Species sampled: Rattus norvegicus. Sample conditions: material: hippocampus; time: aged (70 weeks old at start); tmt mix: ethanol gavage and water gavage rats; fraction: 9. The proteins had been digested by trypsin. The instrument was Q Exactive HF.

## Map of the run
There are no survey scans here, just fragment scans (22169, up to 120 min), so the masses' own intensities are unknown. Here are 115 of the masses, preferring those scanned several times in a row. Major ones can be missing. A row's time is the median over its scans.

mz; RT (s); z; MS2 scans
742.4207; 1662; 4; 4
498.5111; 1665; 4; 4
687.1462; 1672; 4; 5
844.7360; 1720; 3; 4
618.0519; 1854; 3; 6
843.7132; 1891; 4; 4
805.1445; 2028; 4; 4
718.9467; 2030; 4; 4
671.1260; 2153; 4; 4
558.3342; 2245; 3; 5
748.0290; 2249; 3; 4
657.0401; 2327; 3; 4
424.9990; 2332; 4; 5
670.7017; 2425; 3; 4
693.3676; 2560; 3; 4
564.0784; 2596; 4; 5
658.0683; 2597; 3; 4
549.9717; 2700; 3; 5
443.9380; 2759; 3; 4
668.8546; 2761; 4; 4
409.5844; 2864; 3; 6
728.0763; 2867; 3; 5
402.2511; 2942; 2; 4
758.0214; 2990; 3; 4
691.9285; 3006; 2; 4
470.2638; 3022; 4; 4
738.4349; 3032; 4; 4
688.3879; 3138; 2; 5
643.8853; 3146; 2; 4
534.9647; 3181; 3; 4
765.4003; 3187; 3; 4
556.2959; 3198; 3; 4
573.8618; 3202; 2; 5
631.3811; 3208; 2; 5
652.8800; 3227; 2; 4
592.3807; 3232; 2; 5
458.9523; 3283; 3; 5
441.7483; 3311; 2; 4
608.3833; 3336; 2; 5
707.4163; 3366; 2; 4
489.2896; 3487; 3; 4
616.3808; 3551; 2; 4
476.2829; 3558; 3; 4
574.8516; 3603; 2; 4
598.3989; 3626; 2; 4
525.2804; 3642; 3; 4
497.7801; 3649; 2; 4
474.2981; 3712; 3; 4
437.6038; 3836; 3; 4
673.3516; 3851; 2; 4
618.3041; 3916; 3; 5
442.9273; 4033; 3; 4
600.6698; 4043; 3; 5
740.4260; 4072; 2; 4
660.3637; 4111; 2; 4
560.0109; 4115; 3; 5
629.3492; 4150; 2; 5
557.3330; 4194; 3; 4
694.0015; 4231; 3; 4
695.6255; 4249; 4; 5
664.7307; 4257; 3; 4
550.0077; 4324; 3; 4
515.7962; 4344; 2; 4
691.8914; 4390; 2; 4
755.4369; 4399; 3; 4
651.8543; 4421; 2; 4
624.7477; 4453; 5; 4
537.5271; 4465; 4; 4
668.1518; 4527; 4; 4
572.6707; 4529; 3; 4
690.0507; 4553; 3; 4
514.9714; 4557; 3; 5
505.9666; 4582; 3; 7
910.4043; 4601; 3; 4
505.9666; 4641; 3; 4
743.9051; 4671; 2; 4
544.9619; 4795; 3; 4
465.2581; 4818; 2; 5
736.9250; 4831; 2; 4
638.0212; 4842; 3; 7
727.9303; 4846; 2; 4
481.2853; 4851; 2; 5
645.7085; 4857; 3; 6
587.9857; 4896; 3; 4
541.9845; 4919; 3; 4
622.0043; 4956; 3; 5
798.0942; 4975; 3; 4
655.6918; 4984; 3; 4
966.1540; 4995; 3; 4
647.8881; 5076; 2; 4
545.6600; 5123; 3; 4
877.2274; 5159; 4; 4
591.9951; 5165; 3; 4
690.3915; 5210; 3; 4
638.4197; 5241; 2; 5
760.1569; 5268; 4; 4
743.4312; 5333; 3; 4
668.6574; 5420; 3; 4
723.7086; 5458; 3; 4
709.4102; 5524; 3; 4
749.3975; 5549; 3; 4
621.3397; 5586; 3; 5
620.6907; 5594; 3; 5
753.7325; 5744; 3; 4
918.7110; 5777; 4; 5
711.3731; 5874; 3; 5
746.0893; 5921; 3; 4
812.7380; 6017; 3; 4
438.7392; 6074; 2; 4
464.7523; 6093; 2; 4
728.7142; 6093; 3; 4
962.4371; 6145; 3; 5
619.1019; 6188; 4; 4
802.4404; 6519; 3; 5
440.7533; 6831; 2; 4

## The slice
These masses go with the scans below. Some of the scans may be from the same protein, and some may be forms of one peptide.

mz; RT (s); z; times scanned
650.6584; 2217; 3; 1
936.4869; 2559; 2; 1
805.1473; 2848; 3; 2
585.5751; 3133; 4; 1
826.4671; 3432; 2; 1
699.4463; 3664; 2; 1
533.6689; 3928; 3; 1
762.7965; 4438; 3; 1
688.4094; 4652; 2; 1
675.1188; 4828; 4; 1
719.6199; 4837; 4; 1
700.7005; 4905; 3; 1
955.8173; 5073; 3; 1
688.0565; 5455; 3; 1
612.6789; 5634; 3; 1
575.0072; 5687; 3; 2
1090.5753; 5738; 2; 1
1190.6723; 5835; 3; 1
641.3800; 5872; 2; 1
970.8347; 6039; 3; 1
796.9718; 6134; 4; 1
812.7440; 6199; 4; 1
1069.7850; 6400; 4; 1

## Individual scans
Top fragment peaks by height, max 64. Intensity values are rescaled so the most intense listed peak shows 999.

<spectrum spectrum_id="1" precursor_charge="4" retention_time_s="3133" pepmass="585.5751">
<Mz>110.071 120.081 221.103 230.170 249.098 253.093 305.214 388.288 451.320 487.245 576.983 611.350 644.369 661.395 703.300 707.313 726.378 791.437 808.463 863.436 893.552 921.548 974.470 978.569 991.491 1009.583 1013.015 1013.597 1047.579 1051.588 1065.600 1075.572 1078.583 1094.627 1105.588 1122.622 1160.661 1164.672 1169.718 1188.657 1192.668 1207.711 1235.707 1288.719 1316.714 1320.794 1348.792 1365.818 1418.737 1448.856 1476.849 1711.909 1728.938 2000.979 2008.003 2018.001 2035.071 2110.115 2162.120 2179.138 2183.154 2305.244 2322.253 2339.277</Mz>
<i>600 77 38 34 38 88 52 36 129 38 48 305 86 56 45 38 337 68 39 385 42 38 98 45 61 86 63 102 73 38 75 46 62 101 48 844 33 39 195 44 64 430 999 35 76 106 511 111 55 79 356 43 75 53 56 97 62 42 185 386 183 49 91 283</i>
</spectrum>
Assignments: y1 +K(+304.21) at 451.320 | y2 +C(+57.02) at 611.350 | y3 +D at 726.378 | y4 +H at 863.436 | y5 +Q at 991.491 | y10 at 1418.737 | b3 +(+304.21)-RAE at 661.395 | b4 +F at 808.463 | b5 +L at 921.548 | b6 +G at 978.569 | b7 +S at 1065.600 | b8 +G at 1122.622 | b9 +L at 1235.707 | b10 +L at 1348.792 | b11 +Q at 1476.849 | b13 +HD at 1728.938 | b13^3+ at 576.983 | y5-17 at 974.470 | y5-18^2+ at 487.245 | b3-17 at 644.369 | b4-17 at 791.437 | b8-17 at 1105.588 | b13-17 at 1711.909 | a5 at 893.552 | a8 at 1094.627 | a9 at 1207.711 | a10 at 1320.794 | a11 at 1448.856 | prec at 2339.277 | internal-HD at 253.093 | Imm-H at 110.071 | Imm-F at 120.081 | intact tag at 305.214
Peptide matches:
- (+304.21)-RAEFLGSGLLQHDC(+57.02)K(+304.21) (99%)

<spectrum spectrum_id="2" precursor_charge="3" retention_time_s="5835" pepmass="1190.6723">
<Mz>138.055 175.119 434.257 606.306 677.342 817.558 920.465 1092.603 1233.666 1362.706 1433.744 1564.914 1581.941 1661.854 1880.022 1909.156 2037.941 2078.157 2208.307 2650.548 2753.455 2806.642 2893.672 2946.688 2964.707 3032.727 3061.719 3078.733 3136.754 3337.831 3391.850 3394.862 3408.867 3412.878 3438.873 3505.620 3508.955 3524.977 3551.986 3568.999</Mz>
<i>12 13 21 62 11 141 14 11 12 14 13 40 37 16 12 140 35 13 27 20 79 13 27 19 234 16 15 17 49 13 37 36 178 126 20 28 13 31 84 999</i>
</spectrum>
Assignments: y1 +R at 175.119 | y4 +K(+304.21)PL at 817.558 | y11 at 1581.941 | y14 +TIL at 1909.156 | y17 +ALD at 2208.307 | y21 at 2650.548 | y23 +GV at 2806.642 | y24 +S at 2893.672 | y25 +A at 2964.707 | y27 +GN(+0.98) at 3136.754 | b1 +(+304.21)-E at 434.257 | b3 +GN(+0.98) at 606.306 | b4 +A at 677.342 | b7 +SGV at 920.465 | b10 +SLL at 1233.666 | b11 +E at 1362.706 | b12 +A at 1433.744 | b14 +LD at 1661.854 | b24 at 2753.455 | y11-17 at 1564.914 | y25-18 at 2946.688 | y26-18 at 3061.719
Peptide matches:
- (+304.21)-EGN(+0.98)ASGVSLLEALDTILPPTRPTDK(+304.21)PLR (90%)

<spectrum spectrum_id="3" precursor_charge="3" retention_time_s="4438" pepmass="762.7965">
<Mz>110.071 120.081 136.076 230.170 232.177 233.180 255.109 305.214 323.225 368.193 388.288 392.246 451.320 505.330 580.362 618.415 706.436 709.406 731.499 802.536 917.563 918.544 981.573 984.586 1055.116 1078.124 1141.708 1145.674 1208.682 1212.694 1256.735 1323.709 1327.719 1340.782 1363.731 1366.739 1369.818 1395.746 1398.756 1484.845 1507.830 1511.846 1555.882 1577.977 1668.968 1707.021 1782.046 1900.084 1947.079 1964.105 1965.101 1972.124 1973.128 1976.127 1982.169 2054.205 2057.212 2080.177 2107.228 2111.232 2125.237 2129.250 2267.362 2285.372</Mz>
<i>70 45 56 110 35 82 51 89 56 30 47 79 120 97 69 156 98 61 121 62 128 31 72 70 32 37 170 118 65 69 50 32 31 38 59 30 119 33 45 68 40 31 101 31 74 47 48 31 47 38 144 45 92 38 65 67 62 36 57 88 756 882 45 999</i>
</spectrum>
Assignments: y1 +K(+304.21) at 451.320 | y2 +E at 580.362 | y3 +E at 709.406 | y4 +K(+304.21) at 1141.708 | y5 +D at 1256.735 | y6 +L at 1369.818 | y7 +D at 1484.845 | y8 +A at 1555.882 | y9 +L at 1668.968 | y10 +L at 1782.046 | b1 +(+304.21)-S at 392.246 | b2 +L at 505.330 | b3 +L at 618.415 | b4 +L at 731.499 | b5 +A at 802.536 | b6 +D at 917.563 | b8 +LD at 1145.674 | b9 +K(+304.21) at 1577.977 | b10 +E at 1707.021 | intact tag at 305.214
Peptide matches:
- (+304.21)-SLLLADLDK(+304.21)EEK(+304.21) (99%)

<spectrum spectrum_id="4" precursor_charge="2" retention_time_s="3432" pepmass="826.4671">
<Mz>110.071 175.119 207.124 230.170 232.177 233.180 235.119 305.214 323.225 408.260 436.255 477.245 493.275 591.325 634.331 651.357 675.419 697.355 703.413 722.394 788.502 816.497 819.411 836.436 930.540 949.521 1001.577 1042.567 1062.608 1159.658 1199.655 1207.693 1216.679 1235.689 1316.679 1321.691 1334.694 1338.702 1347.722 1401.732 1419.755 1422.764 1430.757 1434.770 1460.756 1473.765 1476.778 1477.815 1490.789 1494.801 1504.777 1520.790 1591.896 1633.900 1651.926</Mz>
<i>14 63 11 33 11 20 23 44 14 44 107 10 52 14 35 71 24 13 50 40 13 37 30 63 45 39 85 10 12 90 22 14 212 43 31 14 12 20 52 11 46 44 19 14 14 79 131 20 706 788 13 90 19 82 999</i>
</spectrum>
Assignments: y1 +R at 175.119 | y5 at 651.357 | y6 +A at 722.394 | y7 +N at 836.436 | y8 +I at 949.521 | y9 +L at 1062.608 | y10 +P at 1159.658 | y11 +G at 1216.679 | b1 +(+304.21)-M at 436.255 | b2 +G at 493.275 | b4 +PL at 703.413 | b5 +I at 816.497 | b6 +N at 930.540 | b7 +A at 1001.577 | b9 +PH at 1235.689 | b11 +LE at 1477.815 | y5-17 at 634.331 | y7-17 at 819.411 | y11-17 at 1199.655 | a1 at 408.260 | a4 at 675.419 | a5 at 788.502 | a9 at 1207.693 | prec at 1651.926 | internal-PHLE at 477.245 | Imm-H at 110.071 | intact tag at 305.214
Peptide matches:
- (+304.21)-MGPLINAPHLER (99%)

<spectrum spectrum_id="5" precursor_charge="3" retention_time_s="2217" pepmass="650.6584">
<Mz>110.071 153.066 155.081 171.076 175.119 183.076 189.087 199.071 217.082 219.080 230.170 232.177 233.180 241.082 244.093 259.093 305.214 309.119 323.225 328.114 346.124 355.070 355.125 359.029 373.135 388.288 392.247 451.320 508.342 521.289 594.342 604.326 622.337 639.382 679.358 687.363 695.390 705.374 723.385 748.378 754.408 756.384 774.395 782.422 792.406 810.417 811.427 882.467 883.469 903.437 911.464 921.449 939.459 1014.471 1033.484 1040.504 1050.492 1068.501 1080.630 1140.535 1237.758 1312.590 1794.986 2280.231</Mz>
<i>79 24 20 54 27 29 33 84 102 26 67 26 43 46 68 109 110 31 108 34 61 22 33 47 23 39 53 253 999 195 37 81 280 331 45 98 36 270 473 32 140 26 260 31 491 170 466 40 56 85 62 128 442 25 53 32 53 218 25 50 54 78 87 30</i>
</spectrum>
Assignments: y1 +K(+304.21) at 451.320 | y2 +G at 508.342 | y3 +M at 639.382 | y4 +D at 754.408 | y5 +G at 811.427 | y6 +A at 882.467 | b1 +(+304.21)-S at 392.247 | b2 +E at 521.289 | b3 +T at 622.337 | b4 +T at 723.385 | b5 +S at 810.417 | b6 +E at 939.459 | b7 +E at 1068.501 | b3-18 at 604.326 | b4-18 at 705.374 | b5-18 at 792.406 | b6-18 at 921.449 | b7-18 at 1050.492 | a3 at 594.342 | a4 at 695.390 | a5 at 782.422 | a6 at 911.464 | a7 at 1040.504 | internal-TS-18 at 171.076 | internal-TS at 189.087 | internal-SE-18 at 199.071 | internal-SE at 217.082 | internal-EE-18 at 241.082 | internal-AGD at 244.093 | internal-EE at 259.093 | internal-SEE-18 at 328.114 | internal-SEE at 346.124 | internal-EAGD at 373.135 | intact tag at 305.214
Peptide matches:
- (+304.21)-SETTSEEAGDMGK(+304.21) (99%)

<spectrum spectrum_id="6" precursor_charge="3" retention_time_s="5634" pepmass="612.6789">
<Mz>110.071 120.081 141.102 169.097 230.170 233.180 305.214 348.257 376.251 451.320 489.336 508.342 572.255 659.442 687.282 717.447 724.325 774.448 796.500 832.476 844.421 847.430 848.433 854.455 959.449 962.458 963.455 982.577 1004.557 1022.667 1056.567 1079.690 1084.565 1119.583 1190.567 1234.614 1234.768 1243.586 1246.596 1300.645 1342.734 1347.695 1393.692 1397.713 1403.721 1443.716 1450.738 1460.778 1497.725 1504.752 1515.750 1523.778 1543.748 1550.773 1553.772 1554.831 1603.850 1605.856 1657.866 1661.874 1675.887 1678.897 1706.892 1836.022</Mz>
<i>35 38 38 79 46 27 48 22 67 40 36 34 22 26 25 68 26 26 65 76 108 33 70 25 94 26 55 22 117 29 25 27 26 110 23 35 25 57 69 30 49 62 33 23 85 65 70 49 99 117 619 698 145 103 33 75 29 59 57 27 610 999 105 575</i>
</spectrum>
Assignments: y1 +K(+304.21) at 451.320 | y2 +G at 508.342 | y6 at 982.577 | y7 +D(+21.98) at 1119.583 | y8 +D at 1234.614 | y9 +L at 1347.695 | y10 +I at 1460.778 | b1 +(+304.21)-A at 376.251 | b2 +I at 489.336 | b4 +LD at 717.447 | b5 +D(+21.98) at 854.455 | b7 +MV at 1084.565 | a1 at 348.257 | a7 at 1056.567 | prec at 1836.022 | intact tag at 305.214
Peptide matches:
- (+304.21)-AILDDMVMLGK(+304.21) + a sodium ion in place of a proton (+21.982 Da) (site open) (40%)
- anything else (60%)

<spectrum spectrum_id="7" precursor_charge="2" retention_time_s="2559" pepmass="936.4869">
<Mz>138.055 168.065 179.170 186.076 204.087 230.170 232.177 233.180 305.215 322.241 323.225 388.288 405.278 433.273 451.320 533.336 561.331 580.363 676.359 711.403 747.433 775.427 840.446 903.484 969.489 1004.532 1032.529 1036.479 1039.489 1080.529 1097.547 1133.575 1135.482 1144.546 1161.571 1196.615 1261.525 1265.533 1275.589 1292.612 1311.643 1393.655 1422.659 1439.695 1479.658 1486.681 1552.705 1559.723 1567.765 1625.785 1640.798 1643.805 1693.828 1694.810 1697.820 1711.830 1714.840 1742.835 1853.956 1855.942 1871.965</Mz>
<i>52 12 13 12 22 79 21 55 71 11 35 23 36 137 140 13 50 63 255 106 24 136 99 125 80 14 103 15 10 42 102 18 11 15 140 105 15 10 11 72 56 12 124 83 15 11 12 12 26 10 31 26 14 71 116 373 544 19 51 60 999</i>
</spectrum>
Assignments: y1 +K(+304.21) at 451.320 | y2 +E at 580.363 | y3 +M at 711.403 | y4 +E at 840.446 | y5 +E at 969.489 | y6 +Q at 1097.547 | y7 +V at 1196.615 | y8 +D at 1311.643 | y9 +Q at 1439.695 | b1 +(+304.21)-Q at 433.273 | b2 +Q at 561.331 | b3 +D at 676.359 | b4 +V at 775.427 | b5 +Q at 903.484 | b6 +E at 1032.529 | b7 +E at 1161.571 | b8 +M at 1292.612 | y6-17 at 1080.529 | b7-17 at 1144.546 | b8-17 at 1275.589 | a1 at 405.278 | a2 at 533.336 | a4 at 747.433 | a6 at 1004.532 | a7 at 1133.575 | prec at 1871.965 | intact tag at 305.215
Peptide matches:
- (+304.21)-QQDVQEEMEK(+304.21) (99%)

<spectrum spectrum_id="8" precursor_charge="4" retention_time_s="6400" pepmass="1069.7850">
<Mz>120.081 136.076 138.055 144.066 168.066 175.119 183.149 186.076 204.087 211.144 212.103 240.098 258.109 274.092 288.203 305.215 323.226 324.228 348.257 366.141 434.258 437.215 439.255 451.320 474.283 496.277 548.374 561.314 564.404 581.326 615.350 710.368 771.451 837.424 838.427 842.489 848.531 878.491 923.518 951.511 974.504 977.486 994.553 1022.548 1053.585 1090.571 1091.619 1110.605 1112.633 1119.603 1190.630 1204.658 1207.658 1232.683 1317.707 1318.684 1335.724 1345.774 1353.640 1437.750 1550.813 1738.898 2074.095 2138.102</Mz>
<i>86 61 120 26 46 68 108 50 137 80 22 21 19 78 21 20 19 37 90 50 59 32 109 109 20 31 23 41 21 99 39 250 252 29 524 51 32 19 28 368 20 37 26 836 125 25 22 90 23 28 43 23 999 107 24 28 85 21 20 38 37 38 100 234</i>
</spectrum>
Assignments: y1 +R at 175.119 | y2 +I at 288.203 | y3 +W at 474.283 | y4 +S at 561.314 | y6 +PL at 771.451 | y7 +A at 842.489 | y9 +PN at 1053.585 | y10 +G at 1110.605 | y11 +P at 1207.658 | y12 +Q at 1335.724 | y14 +SQ at 1550.813 | y16 +ST at 1738.898 | b1 +(+304.21)-E at 434.258 | b2 +F at 581.326 | b3 +E at 710.368 | b4 +Q at 838.427 | b5 +L at 951.511 | b6 +A at 1022.548 | b7 +P at 1119.603 | b8 +I at 1232.683 | b9 +L at 1345.774 | y11-17 at 1190.630 | y12-18 at 1317.707 | y12-17 at 1318.684 | a5 at 923.518 | a6 at 994.553 | internal-PI-28 at 183.149 | internal-PI at 211.144 | internal-PN at 212.103 | internal-EQ-18 at 240.098 | internal-EQ at 258.109 | internal-PIL at 324.228 | internal-PGPNA at 437.215 | internal-PILD at 439.255 | internal-PILDG at 496.277 | Imm-F at 120.081 | Imm-Y at 136.076 | intact tag at 305.215
Peptide matches:
- (+304.21)-EFEQLAPILDGFSLMTYDYSTSQQPGPNAPLSWIR (99%)

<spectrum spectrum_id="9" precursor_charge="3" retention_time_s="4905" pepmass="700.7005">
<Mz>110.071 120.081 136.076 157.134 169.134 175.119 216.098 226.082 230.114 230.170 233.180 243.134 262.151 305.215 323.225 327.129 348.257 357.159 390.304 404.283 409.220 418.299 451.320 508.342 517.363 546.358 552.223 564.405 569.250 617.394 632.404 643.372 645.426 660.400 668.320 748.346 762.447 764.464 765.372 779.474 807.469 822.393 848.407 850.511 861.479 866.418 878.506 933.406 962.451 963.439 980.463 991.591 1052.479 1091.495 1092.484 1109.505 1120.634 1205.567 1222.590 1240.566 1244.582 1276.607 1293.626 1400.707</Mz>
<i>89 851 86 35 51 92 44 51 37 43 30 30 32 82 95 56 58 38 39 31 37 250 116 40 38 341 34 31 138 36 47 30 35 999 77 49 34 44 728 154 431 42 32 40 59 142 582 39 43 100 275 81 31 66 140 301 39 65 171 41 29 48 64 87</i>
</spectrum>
Assignments: y1 +R at 175.119 | y2 +S at 262.151 | y3 +F at 409.220 | y4 +C(+57.02) at 569.250 | y5 +V at 668.320 | y6 +P at 765.372 | y7 +T at 866.418 | y8 +N at 980.463 | y9 +E at 1109.505 | y10 +I at 1222.590 | y11 +A at 1293.626 | b1 +(+304.21)-L at 418.299 | b2 +Q at 546.358 | b3 +N at 660.400 | b4 +F at 807.469 | b5 +A at 878.506 | b6 +I at 991.591 | b7 +E at 1120.634 | y4-17 at 552.223 | y6-17 at 748.346 | y7-18 at 848.407 | y8-18 at 962.451 | y8-17 at 963.439 | y9-18 at 1091.495 | y9-17 at 1092.484 | y10-17 at 1205.567 | y11-17 at 1276.607 | b3-17 at 643.372 | b5-17 at 861.479 | a1 at 390.304 | a3 at 632.404 | a4 at 779.474 | a5 at 850.511 | internal-NT at 216.098 | internal-IE at 243.134 | internal-PVC(+57.02) at 357.159 | Imm-F at 120.081 | intact tag at 305.215
Peptide matches:
- (+304.21)-LQNFAIENTPVC(+57.02)FSR (99%)

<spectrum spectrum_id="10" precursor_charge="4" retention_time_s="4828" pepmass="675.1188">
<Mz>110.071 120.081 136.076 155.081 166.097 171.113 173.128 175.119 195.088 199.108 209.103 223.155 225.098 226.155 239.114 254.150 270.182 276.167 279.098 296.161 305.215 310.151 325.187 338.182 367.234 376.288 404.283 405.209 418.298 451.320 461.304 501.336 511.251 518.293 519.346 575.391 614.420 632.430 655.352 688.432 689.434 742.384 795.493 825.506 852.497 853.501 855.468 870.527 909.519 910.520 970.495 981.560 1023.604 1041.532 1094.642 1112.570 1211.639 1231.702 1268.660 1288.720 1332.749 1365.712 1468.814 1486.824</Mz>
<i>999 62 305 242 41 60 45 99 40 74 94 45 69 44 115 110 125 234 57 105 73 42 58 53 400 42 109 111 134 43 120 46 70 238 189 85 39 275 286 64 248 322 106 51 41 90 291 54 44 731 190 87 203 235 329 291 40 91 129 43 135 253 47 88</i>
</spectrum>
Assignments: y1 +R at 175.119 | y2 +T at 276.167 | y3 +E at 405.209 | y4 +I at 518.293 | y5 +H at 655.352 | y6 +S at 742.384 | y7 +L at 855.468 | y8 +D at 970.495 | y9 +A at 1041.532 | y10 +A at 1112.570 | y11 +V at 1211.639 | y12 +G at 1268.660 | y13 +P at 1365.712 | b1 +(+304.21)-L at 418.298 | b2 +T at 519.346 | b3 +L at 632.430 | b4 +Y at 795.493 | b5 +D at 910.520 | b6 +I at 1023.604 | b7 +A at 1094.642 | b8 +H at 1231.702 | b9 +T at 1332.749 | b11 +PG at 1486.824 | b2-18 at 501.336 | b3-18 at 614.420 | b11-18 at 1468.814 | internal-PG at 155.081 | internal-VA at 171.113 | internal-TP at 199.108 | internal-AH at 209.103 | internal-SH at 225.098 | internal-HT at 239.114 | internal-PGV at 254.150 | internal-YD at 279.098 | internal-AHT at 310.151 | internal-PGVA at 325.187 | internal-LSH at 338.182 | internal-PGVAAD at 511.251 | Imm-H at 110.071 | Imm-Y at 136.076 | intact tag at 305.215
Peptide matches:
- (+304.21)-LTLYDIAHTPGVAADLSHIETR (99%)

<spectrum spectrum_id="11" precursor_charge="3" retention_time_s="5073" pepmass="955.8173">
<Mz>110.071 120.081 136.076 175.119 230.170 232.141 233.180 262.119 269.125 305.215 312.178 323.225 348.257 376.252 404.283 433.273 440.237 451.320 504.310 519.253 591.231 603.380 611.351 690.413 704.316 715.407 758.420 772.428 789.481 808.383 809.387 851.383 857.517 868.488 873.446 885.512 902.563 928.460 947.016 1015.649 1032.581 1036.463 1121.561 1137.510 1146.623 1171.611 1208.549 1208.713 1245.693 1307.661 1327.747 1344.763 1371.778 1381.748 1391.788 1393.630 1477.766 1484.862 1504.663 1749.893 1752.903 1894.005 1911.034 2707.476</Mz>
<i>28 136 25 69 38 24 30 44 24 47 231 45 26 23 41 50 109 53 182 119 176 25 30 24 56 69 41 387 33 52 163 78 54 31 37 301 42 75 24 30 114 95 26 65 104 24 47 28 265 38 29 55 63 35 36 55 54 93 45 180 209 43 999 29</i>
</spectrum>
Assignments: y1 +R at 175.119 | y2 +H at 312.178 | y3 +Q at 440.237 | y4 +C(+47.98) at 591.231 | y5 +L at 704.316 | y6 +F at 851.383 | y8 +GQ at 1036.463 | y9 +T at 1137.510 | y10 +A at 1208.549 | y13 +GGA at 1393.630 | b1 +(+304.21)-A at 376.252 | b2 +G at 433.273 | b3 +A at 504.310 | b5 +PN at 715.407 | b6 +G at 772.428 | b7 +L at 885.512 | b8 +F at 1032.581 | b9 +N at 1146.623 | b10 +V at 1245.693 | b11 +V at 1344.763 | y14-17 at 1504.663 | b7-17 at 868.488 | a1 at 348.257 | a7 at 857.517 | internal-FN at 262.119 | internal-PNG at 269.125 | Imm-H at 110.071 | Imm-F at 120.081 | intact tag at 305.215
Peptide matches:
- (+304.21)-AGAPNGLFNVVQGGAATGQFLC(+47.98)QHR (90%)

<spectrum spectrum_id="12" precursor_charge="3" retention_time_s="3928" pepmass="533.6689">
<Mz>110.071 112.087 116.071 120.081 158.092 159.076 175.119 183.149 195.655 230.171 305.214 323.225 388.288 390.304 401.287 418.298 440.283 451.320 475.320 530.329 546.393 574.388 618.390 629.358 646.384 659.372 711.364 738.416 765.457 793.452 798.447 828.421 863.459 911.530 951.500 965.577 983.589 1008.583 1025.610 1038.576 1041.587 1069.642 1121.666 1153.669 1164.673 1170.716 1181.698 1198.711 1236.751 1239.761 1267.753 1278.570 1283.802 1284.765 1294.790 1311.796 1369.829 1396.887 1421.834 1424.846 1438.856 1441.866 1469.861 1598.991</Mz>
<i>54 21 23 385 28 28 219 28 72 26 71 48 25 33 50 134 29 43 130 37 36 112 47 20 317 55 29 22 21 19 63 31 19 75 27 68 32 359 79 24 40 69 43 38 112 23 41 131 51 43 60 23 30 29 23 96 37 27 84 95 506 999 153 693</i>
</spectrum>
Assignments: y1 +R at 175.119 | y3 +LL at 401.287 | y4 +E at 530.329 | y5 +E at 659.372 | y8 +PIR at 1025.610 | y10 +GV at 1181.698 | b1 +(+304.21)-L at 418.298 | b2 +G at 475.320 | b3 +V at 574.388 | b8 at 1198.711 | b9 +L at 1311.796 | y1-17 at 158.092 | y6-17 at 798.447 | y7-17 at 911.530 | y8-17 at 1008.583 | y10-17 at 1164.673 | a1 at 390.304 | a3 at 546.393 | a8 at 1170.716 | a9 at 1283.802 | prec at 1598.991 | internal-PIREEL at 738.416 | Imm-R-17 at 112.087 | intact tag at 305.214
Peptide matches:
- (+304.21)-LGVPIREELLR (99%)

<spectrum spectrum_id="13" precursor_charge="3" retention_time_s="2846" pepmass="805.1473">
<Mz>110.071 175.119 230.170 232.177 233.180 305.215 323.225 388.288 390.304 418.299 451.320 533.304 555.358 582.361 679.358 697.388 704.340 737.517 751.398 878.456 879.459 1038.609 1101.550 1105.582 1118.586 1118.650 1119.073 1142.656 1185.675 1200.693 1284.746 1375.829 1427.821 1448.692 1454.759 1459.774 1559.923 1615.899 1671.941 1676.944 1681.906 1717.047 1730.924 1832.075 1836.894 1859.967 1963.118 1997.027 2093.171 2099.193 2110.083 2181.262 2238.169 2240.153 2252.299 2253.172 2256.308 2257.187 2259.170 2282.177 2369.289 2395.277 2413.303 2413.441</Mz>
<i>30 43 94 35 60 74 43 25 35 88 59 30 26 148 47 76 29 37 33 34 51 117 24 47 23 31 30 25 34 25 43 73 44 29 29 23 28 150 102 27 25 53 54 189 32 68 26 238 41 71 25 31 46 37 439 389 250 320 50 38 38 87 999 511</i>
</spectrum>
Assignments: y1 +K(+304.21) at 451.320 | y2 +M at 582.361 | y3 +N(+0.98) at 697.388 | y6 +FVK(+304.21) at 1375.829 | b1 +(+304.21)-K(+304.21) at 737.517 | b4 +GED at 1038.609 | b5 +F at 1185.675 | b6 +V at 1284.746 | b7 +K(+304.21) at 1717.047 | b8 +N(+0.98) at 1832.075 | b9 +M at 1963.118 | prec at 2413.441 | intact tag at 305.215
Peptide matches:
- (+304.21)-K(+304.21)GEDFVK(+304.21)N(+0.98)MK(+304.21) (90%)

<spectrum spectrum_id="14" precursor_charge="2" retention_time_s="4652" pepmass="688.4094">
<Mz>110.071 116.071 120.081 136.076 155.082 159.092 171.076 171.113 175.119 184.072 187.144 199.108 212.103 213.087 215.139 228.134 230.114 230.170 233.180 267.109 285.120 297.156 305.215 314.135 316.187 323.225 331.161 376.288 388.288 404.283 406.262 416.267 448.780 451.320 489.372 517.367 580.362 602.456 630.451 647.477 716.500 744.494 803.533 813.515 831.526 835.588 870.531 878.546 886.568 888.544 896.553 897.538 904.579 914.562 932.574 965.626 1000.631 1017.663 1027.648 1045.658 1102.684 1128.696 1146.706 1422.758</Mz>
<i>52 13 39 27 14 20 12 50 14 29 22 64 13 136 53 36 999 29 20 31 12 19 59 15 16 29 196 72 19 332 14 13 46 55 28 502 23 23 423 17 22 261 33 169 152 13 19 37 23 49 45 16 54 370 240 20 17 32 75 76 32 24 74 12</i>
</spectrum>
Assignments: none made
Peptide matches: none found

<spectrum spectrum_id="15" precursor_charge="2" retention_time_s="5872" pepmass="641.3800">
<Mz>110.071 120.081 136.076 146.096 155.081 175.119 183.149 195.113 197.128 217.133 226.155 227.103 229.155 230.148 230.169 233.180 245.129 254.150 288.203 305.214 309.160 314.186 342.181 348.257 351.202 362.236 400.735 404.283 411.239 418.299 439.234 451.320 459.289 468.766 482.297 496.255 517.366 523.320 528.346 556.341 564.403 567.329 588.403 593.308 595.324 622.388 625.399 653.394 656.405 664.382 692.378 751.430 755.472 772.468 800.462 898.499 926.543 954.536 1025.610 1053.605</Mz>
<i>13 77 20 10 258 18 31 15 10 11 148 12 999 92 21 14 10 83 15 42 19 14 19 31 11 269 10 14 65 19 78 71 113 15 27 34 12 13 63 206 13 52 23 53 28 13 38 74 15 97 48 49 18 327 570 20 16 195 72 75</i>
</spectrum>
Assignments: y2 +PL at 229.155 | y5 +PGV at 482.297 | b1 +(+304.21)-G at 362.236 | b2 +P at 459.289 | b3 +P at 556.341 | b4 +P at 653.394 | b5 +F at 800.462 | b7 +PG at 954.536 | b8 +V at 1053.605 | a3 at 528.346 | a4 at 625.399 | a5 at 772.468 | a7 at 926.543 | a8 at 1025.610 | internal-PG at 155.081 | internal-PP at 195.113 | internal-VP at 197.128 | internal-PF-28 at 217.133 | internal-PF at 245.129 | internal-PGV at 254.150 | internal-PPF at 342.181 | internal-PGVP at 351.202 | internal-PPPF at 439.234 | internal-PPFPG at 496.255 | internal-PPPFPG at 593.308 | internal-PPFPGV at 595.324 | Imm-F at 120.081 | intact tag at 305.214
Peptide matches:
- (+304.21)-GPPPFPGVPL (99%)

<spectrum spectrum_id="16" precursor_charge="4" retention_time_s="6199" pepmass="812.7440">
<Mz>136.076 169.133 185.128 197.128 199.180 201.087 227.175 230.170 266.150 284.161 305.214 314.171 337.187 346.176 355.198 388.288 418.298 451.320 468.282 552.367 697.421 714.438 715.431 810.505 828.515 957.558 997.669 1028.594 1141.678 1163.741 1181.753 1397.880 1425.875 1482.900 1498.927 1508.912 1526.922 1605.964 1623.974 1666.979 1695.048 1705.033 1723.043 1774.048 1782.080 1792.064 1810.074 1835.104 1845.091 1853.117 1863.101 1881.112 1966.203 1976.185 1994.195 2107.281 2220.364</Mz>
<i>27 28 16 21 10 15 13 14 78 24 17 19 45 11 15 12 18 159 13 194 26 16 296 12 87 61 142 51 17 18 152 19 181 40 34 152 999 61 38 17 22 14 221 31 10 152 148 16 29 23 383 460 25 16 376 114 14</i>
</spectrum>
Assignments: y1 +K(+304.21) at 451.320 | y2 +T at 552.367 | y3 +Y at 715.431 | y4 +I at 828.515 | y5 +E at 957.558 | y6 +A at 1028.594 | y7 +L at 1141.678 | b1 +(+304.21)-I at 418.298 | b3 +FK(+304.21) at 997.669 | b5 +PS at 1181.753 | b7 +PF at 1425.875 | b8 +T at 1526.922 | b9 +P at 1623.974 | b10 +V at 1723.043 | b11 +S at 1810.074 | b12 +A at 1881.112 | b13 +L at 1994.195 | b14 +L at 2107.281 | b15 +L at 2220.364 | y3-18 at 697.421 | y4-18 at 810.505 | b5-18 at 1163.741 | b8-18 at 1508.912 | b9-18 at 1605.964 | b10-18 at 1705.033 | b11-18 at 1792.064 | b12-18 at 1863.101 | b13-18 at 1976.185 | a7 at 1397.880 | a8 at 1498.927 | a10 at 1695.048 | a11 at 1782.080 | a12 at 1853.117 | a13 at 1966.203 | internal-PV-28 at 169.133 | internal-AL at 185.128 | internal-PV at 197.128 | internal-LL-28 at 199.180 | internal-AE at 201.087 | internal-LL at 227.175 | internal-PVS-18 at 266.150 | internal-PVS at 284.161 | internal-LAE at 314.171 | internal-PFT at 346.176 | internal-PVSA at 355.198 | internal-PVSAL at 468.282 | Imm-Y at 136.076 | intact tag at 305.214
Peptide matches:
- (+304.21)-IFK(+304.21)PSPFTPVSALLLAEIYTK(+304.21) (99%)

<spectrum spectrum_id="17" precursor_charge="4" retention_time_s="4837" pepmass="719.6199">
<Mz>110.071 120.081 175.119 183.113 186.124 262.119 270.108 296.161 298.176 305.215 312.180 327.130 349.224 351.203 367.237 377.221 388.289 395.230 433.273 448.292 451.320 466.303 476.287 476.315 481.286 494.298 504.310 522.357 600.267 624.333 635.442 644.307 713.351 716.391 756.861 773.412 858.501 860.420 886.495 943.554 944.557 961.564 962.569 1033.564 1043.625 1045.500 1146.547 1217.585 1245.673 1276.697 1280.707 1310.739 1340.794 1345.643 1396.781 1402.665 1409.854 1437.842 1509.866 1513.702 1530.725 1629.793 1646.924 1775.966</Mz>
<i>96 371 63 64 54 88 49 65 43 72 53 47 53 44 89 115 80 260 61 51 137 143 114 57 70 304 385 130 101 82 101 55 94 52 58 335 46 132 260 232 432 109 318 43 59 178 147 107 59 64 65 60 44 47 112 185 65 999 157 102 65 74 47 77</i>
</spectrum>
Relative to scan 11, this peptide measures about 10.02 Da heavier. Shared peaks include that scan's b2, b3, y1 and y2.
Assignments: y1 +R at 175.119 | y2 +H at 312.180 | y4 +C(+57.02)Q at 600.267 | y5 +L at 713.351 | y6 +F at 860.420 | y8 +GQ at 1045.500 | y9 +T at 1146.547 | y10 +A at 1217.585 | y12 +GA at 1345.643 | y13 +G at 1402.665 | y14 +Q at 1530.725 | y15 +V at 1629.793 | b2 +(+304.21)-AG at 433.273 | b3 +A at 504.310 | b5 +PN(+0.98) at 716.391 | b6 +G at 773.412 | b7 +L at 886.495 | b8 +F at 1033.564 | y14-17 at 1513.702 | y14-18^2+ at 756.861 | a3 at 476.315 | a7 at 858.501 | internal-PN(+0.98)G at 270.108 | internal-PN(+0.98)GLFN at 644.307 | Imm-H at 110.071 | Imm-F at 120.081 | intact tag at 305.215
Peptide matches:
- (+304.21)-AGAPN(+0.98)GLFNVVQGGAATGQFLC(+57.02)QHR (98%)

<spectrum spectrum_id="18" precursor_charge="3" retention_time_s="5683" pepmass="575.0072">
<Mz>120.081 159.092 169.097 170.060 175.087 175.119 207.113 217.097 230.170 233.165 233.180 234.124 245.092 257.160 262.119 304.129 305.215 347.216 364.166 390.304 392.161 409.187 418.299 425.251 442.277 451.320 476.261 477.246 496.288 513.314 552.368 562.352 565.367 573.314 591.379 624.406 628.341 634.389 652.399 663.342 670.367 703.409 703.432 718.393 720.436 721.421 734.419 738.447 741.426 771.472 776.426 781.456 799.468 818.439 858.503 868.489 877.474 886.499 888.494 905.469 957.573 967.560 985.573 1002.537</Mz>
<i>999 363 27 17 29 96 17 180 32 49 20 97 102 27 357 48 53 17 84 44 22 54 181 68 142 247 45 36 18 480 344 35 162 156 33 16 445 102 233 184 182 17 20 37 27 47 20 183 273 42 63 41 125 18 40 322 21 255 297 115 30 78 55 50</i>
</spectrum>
Assignments: y1 +K(+304.21) at 451.320 | y2 +T at 552.368 | y3 +W at 738.447 | b1 +(+304.21)-I at 418.299 | b2 +F at 565.367 | b3 +S at 652.399 | b4 +F at 799.468 | b5 +S at 886.499 | b6 +V at 985.573 | y3-18 at 720.436 | y3-17 at 721.421 | b3-18 at 634.389 | b4-18 at 781.456 | b5-18 at 868.489 | b6-18 at 967.560 | a1 at 390.304 | a3 at 624.406 | a4 at 771.472 | a5 at 858.503 | a6 at 957.573 | Imm-F at 120.081 | Imm-W at 159.092 | intact tag at 305.215
Peptide matches:
- (+304.21)-IFSFSVWTK(+304.21) (99%)
Looks chimeric with: (+304.21)-WGDIEFPPPFGR, charge 3, m/z 574.64; its peaks: y1 at 175.119 | y4 at 476.261 | y5 at 573.314 | b3 at 663.342 | y6 at 670.367 | b4 at 776.426 | b5 at 905.469

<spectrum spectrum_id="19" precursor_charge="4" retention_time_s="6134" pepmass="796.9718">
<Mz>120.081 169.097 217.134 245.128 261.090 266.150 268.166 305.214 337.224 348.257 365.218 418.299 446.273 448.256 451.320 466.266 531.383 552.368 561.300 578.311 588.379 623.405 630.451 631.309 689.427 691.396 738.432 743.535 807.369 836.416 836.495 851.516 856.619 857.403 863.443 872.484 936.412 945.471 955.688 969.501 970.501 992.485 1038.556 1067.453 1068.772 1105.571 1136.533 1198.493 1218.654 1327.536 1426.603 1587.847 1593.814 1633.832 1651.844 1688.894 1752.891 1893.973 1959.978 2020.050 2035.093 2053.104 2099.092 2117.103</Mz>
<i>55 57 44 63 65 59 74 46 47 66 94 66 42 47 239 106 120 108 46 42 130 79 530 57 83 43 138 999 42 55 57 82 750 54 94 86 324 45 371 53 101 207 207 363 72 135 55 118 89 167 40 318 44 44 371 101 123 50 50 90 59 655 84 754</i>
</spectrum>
Assignments: y1 +K(+304.21) at 451.320 | y2 +H at 588.379 | y3 +T at 689.427 | y4 +F at 836.495 | y12 at 1651.844 | y13 +T at 1752.891 | y16 +PAV at 2020.050 | y17 +P at 2117.103 | b1 +(+304.21)-L at 418.299 | b2 +L at 531.383 | b3 +V at 630.451 | b4 +I at 743.535 | b5 +L at 856.619 | b6 +V at 955.688 | b7 +I at 1068.772 | y12-64 at 1587.847 | y12-18 at 1633.832 | y13-64 at 1688.894 | y17-64 at 2053.104 | y17-18 at 2099.092 | internal-PA at 169.097 | internal-PPA at 266.150 | internal-PAV at 268.166 | internal-PPAV at 365.218 | internal-PPAVT at 466.266 | Imm-F at 120.081 | intact tag at 305.214
Peptide matches:
- (+304.21)-LLVILVIPPAVTPGTDQLGM(+15.99)FTHK(+304.21) (98%)
Looks chimeric with: (+304.21)-DEEEEMMEVLLDATK(+304.21), charge 3, m/z 797.40; its peaks: y2 at 552.368 | y3 at 623.405 | y4 at 738.432 | b4 at 807.369 | y5 at 851.516 | b5 at 936.412 | b6 at 1067.453 | b7 at 1198.493 | b8 at 1327.536 | b9 at 1426.603

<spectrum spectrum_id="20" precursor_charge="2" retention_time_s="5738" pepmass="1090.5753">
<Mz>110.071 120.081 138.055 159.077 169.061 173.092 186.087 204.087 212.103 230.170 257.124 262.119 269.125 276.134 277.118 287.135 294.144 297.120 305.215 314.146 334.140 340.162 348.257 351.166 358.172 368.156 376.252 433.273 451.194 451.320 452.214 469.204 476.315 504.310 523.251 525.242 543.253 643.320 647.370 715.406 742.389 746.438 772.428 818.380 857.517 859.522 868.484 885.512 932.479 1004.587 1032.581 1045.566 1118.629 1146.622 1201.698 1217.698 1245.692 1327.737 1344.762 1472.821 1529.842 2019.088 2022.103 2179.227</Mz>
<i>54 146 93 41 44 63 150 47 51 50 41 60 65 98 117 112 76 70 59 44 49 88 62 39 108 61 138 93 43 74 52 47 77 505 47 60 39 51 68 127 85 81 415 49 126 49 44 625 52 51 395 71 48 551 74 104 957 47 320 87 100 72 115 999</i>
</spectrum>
Compared with scan 11, the neutral mass is about 685.29 Da lighter. Recurring here: scan 11's b3, b5, b6, b7, b8, b9, b10 and b11. Moved by the same mass: that scan's y8 to 351.166 (y3 here), y9 to 452.214 (y4 here), y10 to 523.251 (y5 here).
Assignments: y2 +QF at 294.144 | y3 +G at 351.166 | y4 +T at 452.214 | y5 +A at 523.251 | b1 +(+304.21)-A at 376.252 | b2 +G at 433.273 | b3 +A at 504.310 | b5 +PN at 715.406 | b6 +G at 772.428 | b7 +L at 885.512 | b8 +F at 1032.581 | b9 +N at 1146.622 | b10 +V at 1245.692 | b11 +V at 1344.762 | b12 +Q at 1472.821 | b13 +G at 1529.842 | y2-18 at 276.134 | y2-17 at 277.118 | y3-17 at 334.140 | y9-18 at 818.380 | b7-17 at 868.484 | b11-17 at 1327.737 | a1 at 348.257 | a3 at 476.315 | a7 at 857.517 | a8 at 1004.587 | a9 at 1118.629 | a10 at 1217.698 | internal-TG at 159.077 | internal-AT at 173.092 | internal-QG at 186.087 | internal-PN at 212.103 | internal-GGAA at 257.124 | internal-FN at 262.119 | internal-PNG at 269.125 | internal-TGQ at 287.135 | internal-QGGA at 314.146 | internal-GAPN at 340.162 | internal-ATGQ at 358.172 | internal-PNGLFN at 643.320 | Imm-F at 120.081 | intact tag at 305.215
Peptide matches:
- (+304.21)-AGAPNGLFNVVQGGAATGQF (99%)

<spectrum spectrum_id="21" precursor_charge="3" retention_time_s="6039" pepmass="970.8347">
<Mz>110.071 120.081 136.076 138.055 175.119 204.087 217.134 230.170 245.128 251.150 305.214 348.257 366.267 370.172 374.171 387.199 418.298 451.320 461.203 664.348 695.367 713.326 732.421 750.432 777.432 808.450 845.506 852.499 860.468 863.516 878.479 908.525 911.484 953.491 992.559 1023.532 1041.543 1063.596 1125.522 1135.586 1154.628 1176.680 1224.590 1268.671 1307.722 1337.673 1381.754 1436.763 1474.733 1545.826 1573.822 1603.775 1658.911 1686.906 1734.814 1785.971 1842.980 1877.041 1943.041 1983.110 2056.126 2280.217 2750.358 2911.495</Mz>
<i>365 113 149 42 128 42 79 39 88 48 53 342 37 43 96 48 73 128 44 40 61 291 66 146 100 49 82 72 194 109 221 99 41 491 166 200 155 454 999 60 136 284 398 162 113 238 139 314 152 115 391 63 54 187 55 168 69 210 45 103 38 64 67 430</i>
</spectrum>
Assignments: y1 +R at 175.119 | y3 +PD at 387.199 | y5 +YY at 713.326 | y9 at 1125.522 | y10 +V at 1224.590 | y11 +L at 1337.673 | y12 +H at 1474.733 | y13 +E at 1603.775 | y14 +M at 1734.814 | b1 +(+304.21)-L at 418.298 | b5 at 750.432 | b6 +L at 863.516 | b7 +E at 992.559 | b8 +A at 1063.596 | b9 +L at 1176.680 | b10 +M at 1307.722 | b11 +E at 1436.763 | b12 +H at 1573.822 | b13 +L at 1686.906 | b14 +V at 1785.971 | y3-17 at 370.172 | b5-18 at 732.421 | b6-18 at 845.506 | a12 at 1545.826 | a13 at 1658.911 | internal-HL at 251.150 | Imm-H at 110.071 | Imm-Y at 136.076 | intact tag at 305.214
Peptide matches:
- (+304.21)-LTSGSLEALMEHLVPTVDYYPDR (99%)

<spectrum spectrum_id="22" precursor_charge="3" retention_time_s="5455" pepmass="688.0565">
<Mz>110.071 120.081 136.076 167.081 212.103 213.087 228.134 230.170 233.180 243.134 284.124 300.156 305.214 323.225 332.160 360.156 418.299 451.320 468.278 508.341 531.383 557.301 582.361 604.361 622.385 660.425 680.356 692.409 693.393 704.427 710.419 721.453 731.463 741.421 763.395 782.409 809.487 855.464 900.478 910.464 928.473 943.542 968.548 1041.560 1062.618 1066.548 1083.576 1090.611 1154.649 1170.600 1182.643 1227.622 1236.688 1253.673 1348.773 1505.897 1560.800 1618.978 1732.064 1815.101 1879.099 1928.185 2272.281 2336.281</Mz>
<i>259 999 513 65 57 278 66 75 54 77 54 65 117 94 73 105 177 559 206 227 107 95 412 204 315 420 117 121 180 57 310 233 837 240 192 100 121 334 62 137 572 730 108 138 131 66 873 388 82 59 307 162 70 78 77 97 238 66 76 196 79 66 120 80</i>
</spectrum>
Assignments: y1 +K(+304.21) at 451.320 | y2 +M at 582.361 | y3 +Q at 710.419 | y4 +V at 809.487 | b1 +(+304.21)-I at 418.299 | b2 +L at 531.383 | b3 +E at 660.425 | b4 +A at 731.463 | b6 +PD at 943.542 | b7 +F at 1090.611 | b8 +Y at 1253.673 | y3-18 at 692.409 | y3-17 at 693.393 | a7 at 1062.618 | internal-PD at 213.087 | internal-VQ at 228.134 | internal-LE at 243.134 | internal-APD at 284.124 | internal-PDF at 360.156 | Imm-F at 120.081 | Imm-Y at 136.076 | intact tag at 305.214
Peptide matches:
- (+304.21)-ILEAPDFYVQMK(+304.21) (99%)

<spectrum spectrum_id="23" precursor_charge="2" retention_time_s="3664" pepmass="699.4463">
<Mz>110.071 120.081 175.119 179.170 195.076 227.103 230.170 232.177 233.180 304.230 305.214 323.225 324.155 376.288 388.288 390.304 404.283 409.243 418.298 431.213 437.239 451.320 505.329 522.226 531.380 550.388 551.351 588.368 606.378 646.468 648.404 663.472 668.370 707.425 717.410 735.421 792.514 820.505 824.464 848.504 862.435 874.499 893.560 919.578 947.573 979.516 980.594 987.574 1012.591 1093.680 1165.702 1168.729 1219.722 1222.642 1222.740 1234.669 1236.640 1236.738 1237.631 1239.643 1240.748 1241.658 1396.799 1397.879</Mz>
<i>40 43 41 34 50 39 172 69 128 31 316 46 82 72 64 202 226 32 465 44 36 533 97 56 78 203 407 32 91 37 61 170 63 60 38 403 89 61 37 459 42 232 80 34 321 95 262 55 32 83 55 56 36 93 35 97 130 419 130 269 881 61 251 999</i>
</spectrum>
Assignments: y1 +K(+304.21) at 451.320 | y2 +V at 550.388 | y3 +L at 663.472 | y4 +E at 792.514 | y5 +T at 893.560 | y6 +S at 980.594 | b1 +(+304.21)-I at 418.298 | b2 +S at 505.329 | b3 +T at 606.378 | b4 +E at 735.421 | b5 +L at 848.504 | b6 +V at 947.573 | b3-18 at 588.368 | b4-18 at 717.410 | a1 at 390.304 | a4 at 707.425 | a5 at 820.505 | a6 at 919.578 | prec at 1397.879 | internal-STEL at 431.213 | intact tag at 305.214
Peptide matches:
- (+304.21)-ISTELVK(+304.21) (99%)

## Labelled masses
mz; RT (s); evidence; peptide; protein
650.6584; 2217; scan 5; (+304.21)-SETTSEEAGDMGK(+304.21); Mia3
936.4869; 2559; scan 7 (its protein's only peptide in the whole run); (+304.21)-QQDVQEEMEK(+304.21); Ttc5 (rests on one peptide)
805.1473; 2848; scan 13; (+304.21)-K(+304.21)GEDFVK(+304.21)N(+0.98)MK(+304.21); Mdh2
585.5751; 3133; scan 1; (+304.21)-RAEFLGSGLLQHDC(+57.02)K(+304.21); Acsl6
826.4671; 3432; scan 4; (+304.21)-MGPLINAPHLER; Aldh9a1
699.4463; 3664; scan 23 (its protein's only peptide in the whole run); (+304.21)-ISTELVK(+304.21); Gstk1 (rests on one peptide)
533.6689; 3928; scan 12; (+304.21)-LGVPIREELLR; Nherf1
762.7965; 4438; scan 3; (+304.21)-SLLLADLDK(+304.21)EEK(+304.21); Apc
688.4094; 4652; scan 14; unassigned; -
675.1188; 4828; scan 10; (+304.21)-LTLYDIAHTPGVAADLSHIETR; Mdh2
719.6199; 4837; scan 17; (+304.21)-AGAPN(+0.98)GLFNVVQGGAATGQFLC(+57.02)QHR; Aldh9a1
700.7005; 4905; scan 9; (+304.21)-LQNFAIENTPVC(+57.02)FSR; Apc
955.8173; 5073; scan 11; (+304.21)-AGAPNGLFNVVQGGAATGQFLC(+47.98)QHR; Aldh9a1
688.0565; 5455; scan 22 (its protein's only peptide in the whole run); (+304.21)-ILEAPDFYVQMK(+304.21); Ankrd13a (rests on one peptide)
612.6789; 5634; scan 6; (+304.21)-AILDDMVMLGK(+304.21) and a sodium ion in place of a proton (+21.982 Da), position not fixed by the fragments (only a guess); Acsl6, if the peptide is right
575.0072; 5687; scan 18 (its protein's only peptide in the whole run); (+304.21)-IFSFSVWTK(+304.21); Bcap29 (rests on one peptide)
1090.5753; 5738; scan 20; (+304.21)-AGAPNGLFNVVQGGAATGQF; Aldh9a1
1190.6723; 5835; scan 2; (+304.21)-EGN(+0.98)ASGVSLLEALDTILPPTRPTDK(+304.21)PLR; Eef1a2
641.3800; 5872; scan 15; (+304.21)-GPPPFPGVPL; Mia3
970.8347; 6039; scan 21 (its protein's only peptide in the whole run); (+304.21)-LTSGSLEALMEHLVPTVDYYPDR; Rasgef1a (rests on one peptide)
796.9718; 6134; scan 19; (+304.21)-LLVILVIPPAVTPGTDQLGM(+15.99)FTHK(+304.21); Chid1
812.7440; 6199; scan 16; (+304.21)-IFK(+304.21)PSPFTPVSALLLAEIYTK(+304.21); Aldh9a1
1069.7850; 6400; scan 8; (+304.21)-EFEQLAPILDGFSLMTYDYSTSQQPGPNAPLSWIR; Chid1

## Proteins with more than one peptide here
- Scans 3 and 9: 2 peptides of Adenomatous polyposis coli protein (Apc, P70478). These scans cover residues 140-151 and 1949-1963 of its 2842 residues.
- Scans 4, 11, 16, 17 and 20: 4 peptides of 4-trimethylaminobutyraldehyde dehydrogenase (Aldh9a1, Q9JLJ3). These scans cover residues 178-223 and 327-338 of its 494 residues.
- Scans 5 and 15: 2 peptides of MIA SH3 domain ER export factor 3 (Mia3, A0ABK0LMS4). These scans cover residues 777-789 and 1825-1834 of its 1968 residues.
- Scans 8 and 19: 2 peptides of Chitinase domain-containing protein 1 (Chid1, A0JPQ9). These scans cover residues 221-279 of its 393 residues.
- Scans 10 and 13: 2 peptides of Malate dehydrogenase, mitochondrial (Mdh2, P04636). These scans cover residues 53-74 and 329-338 of its 338 residues.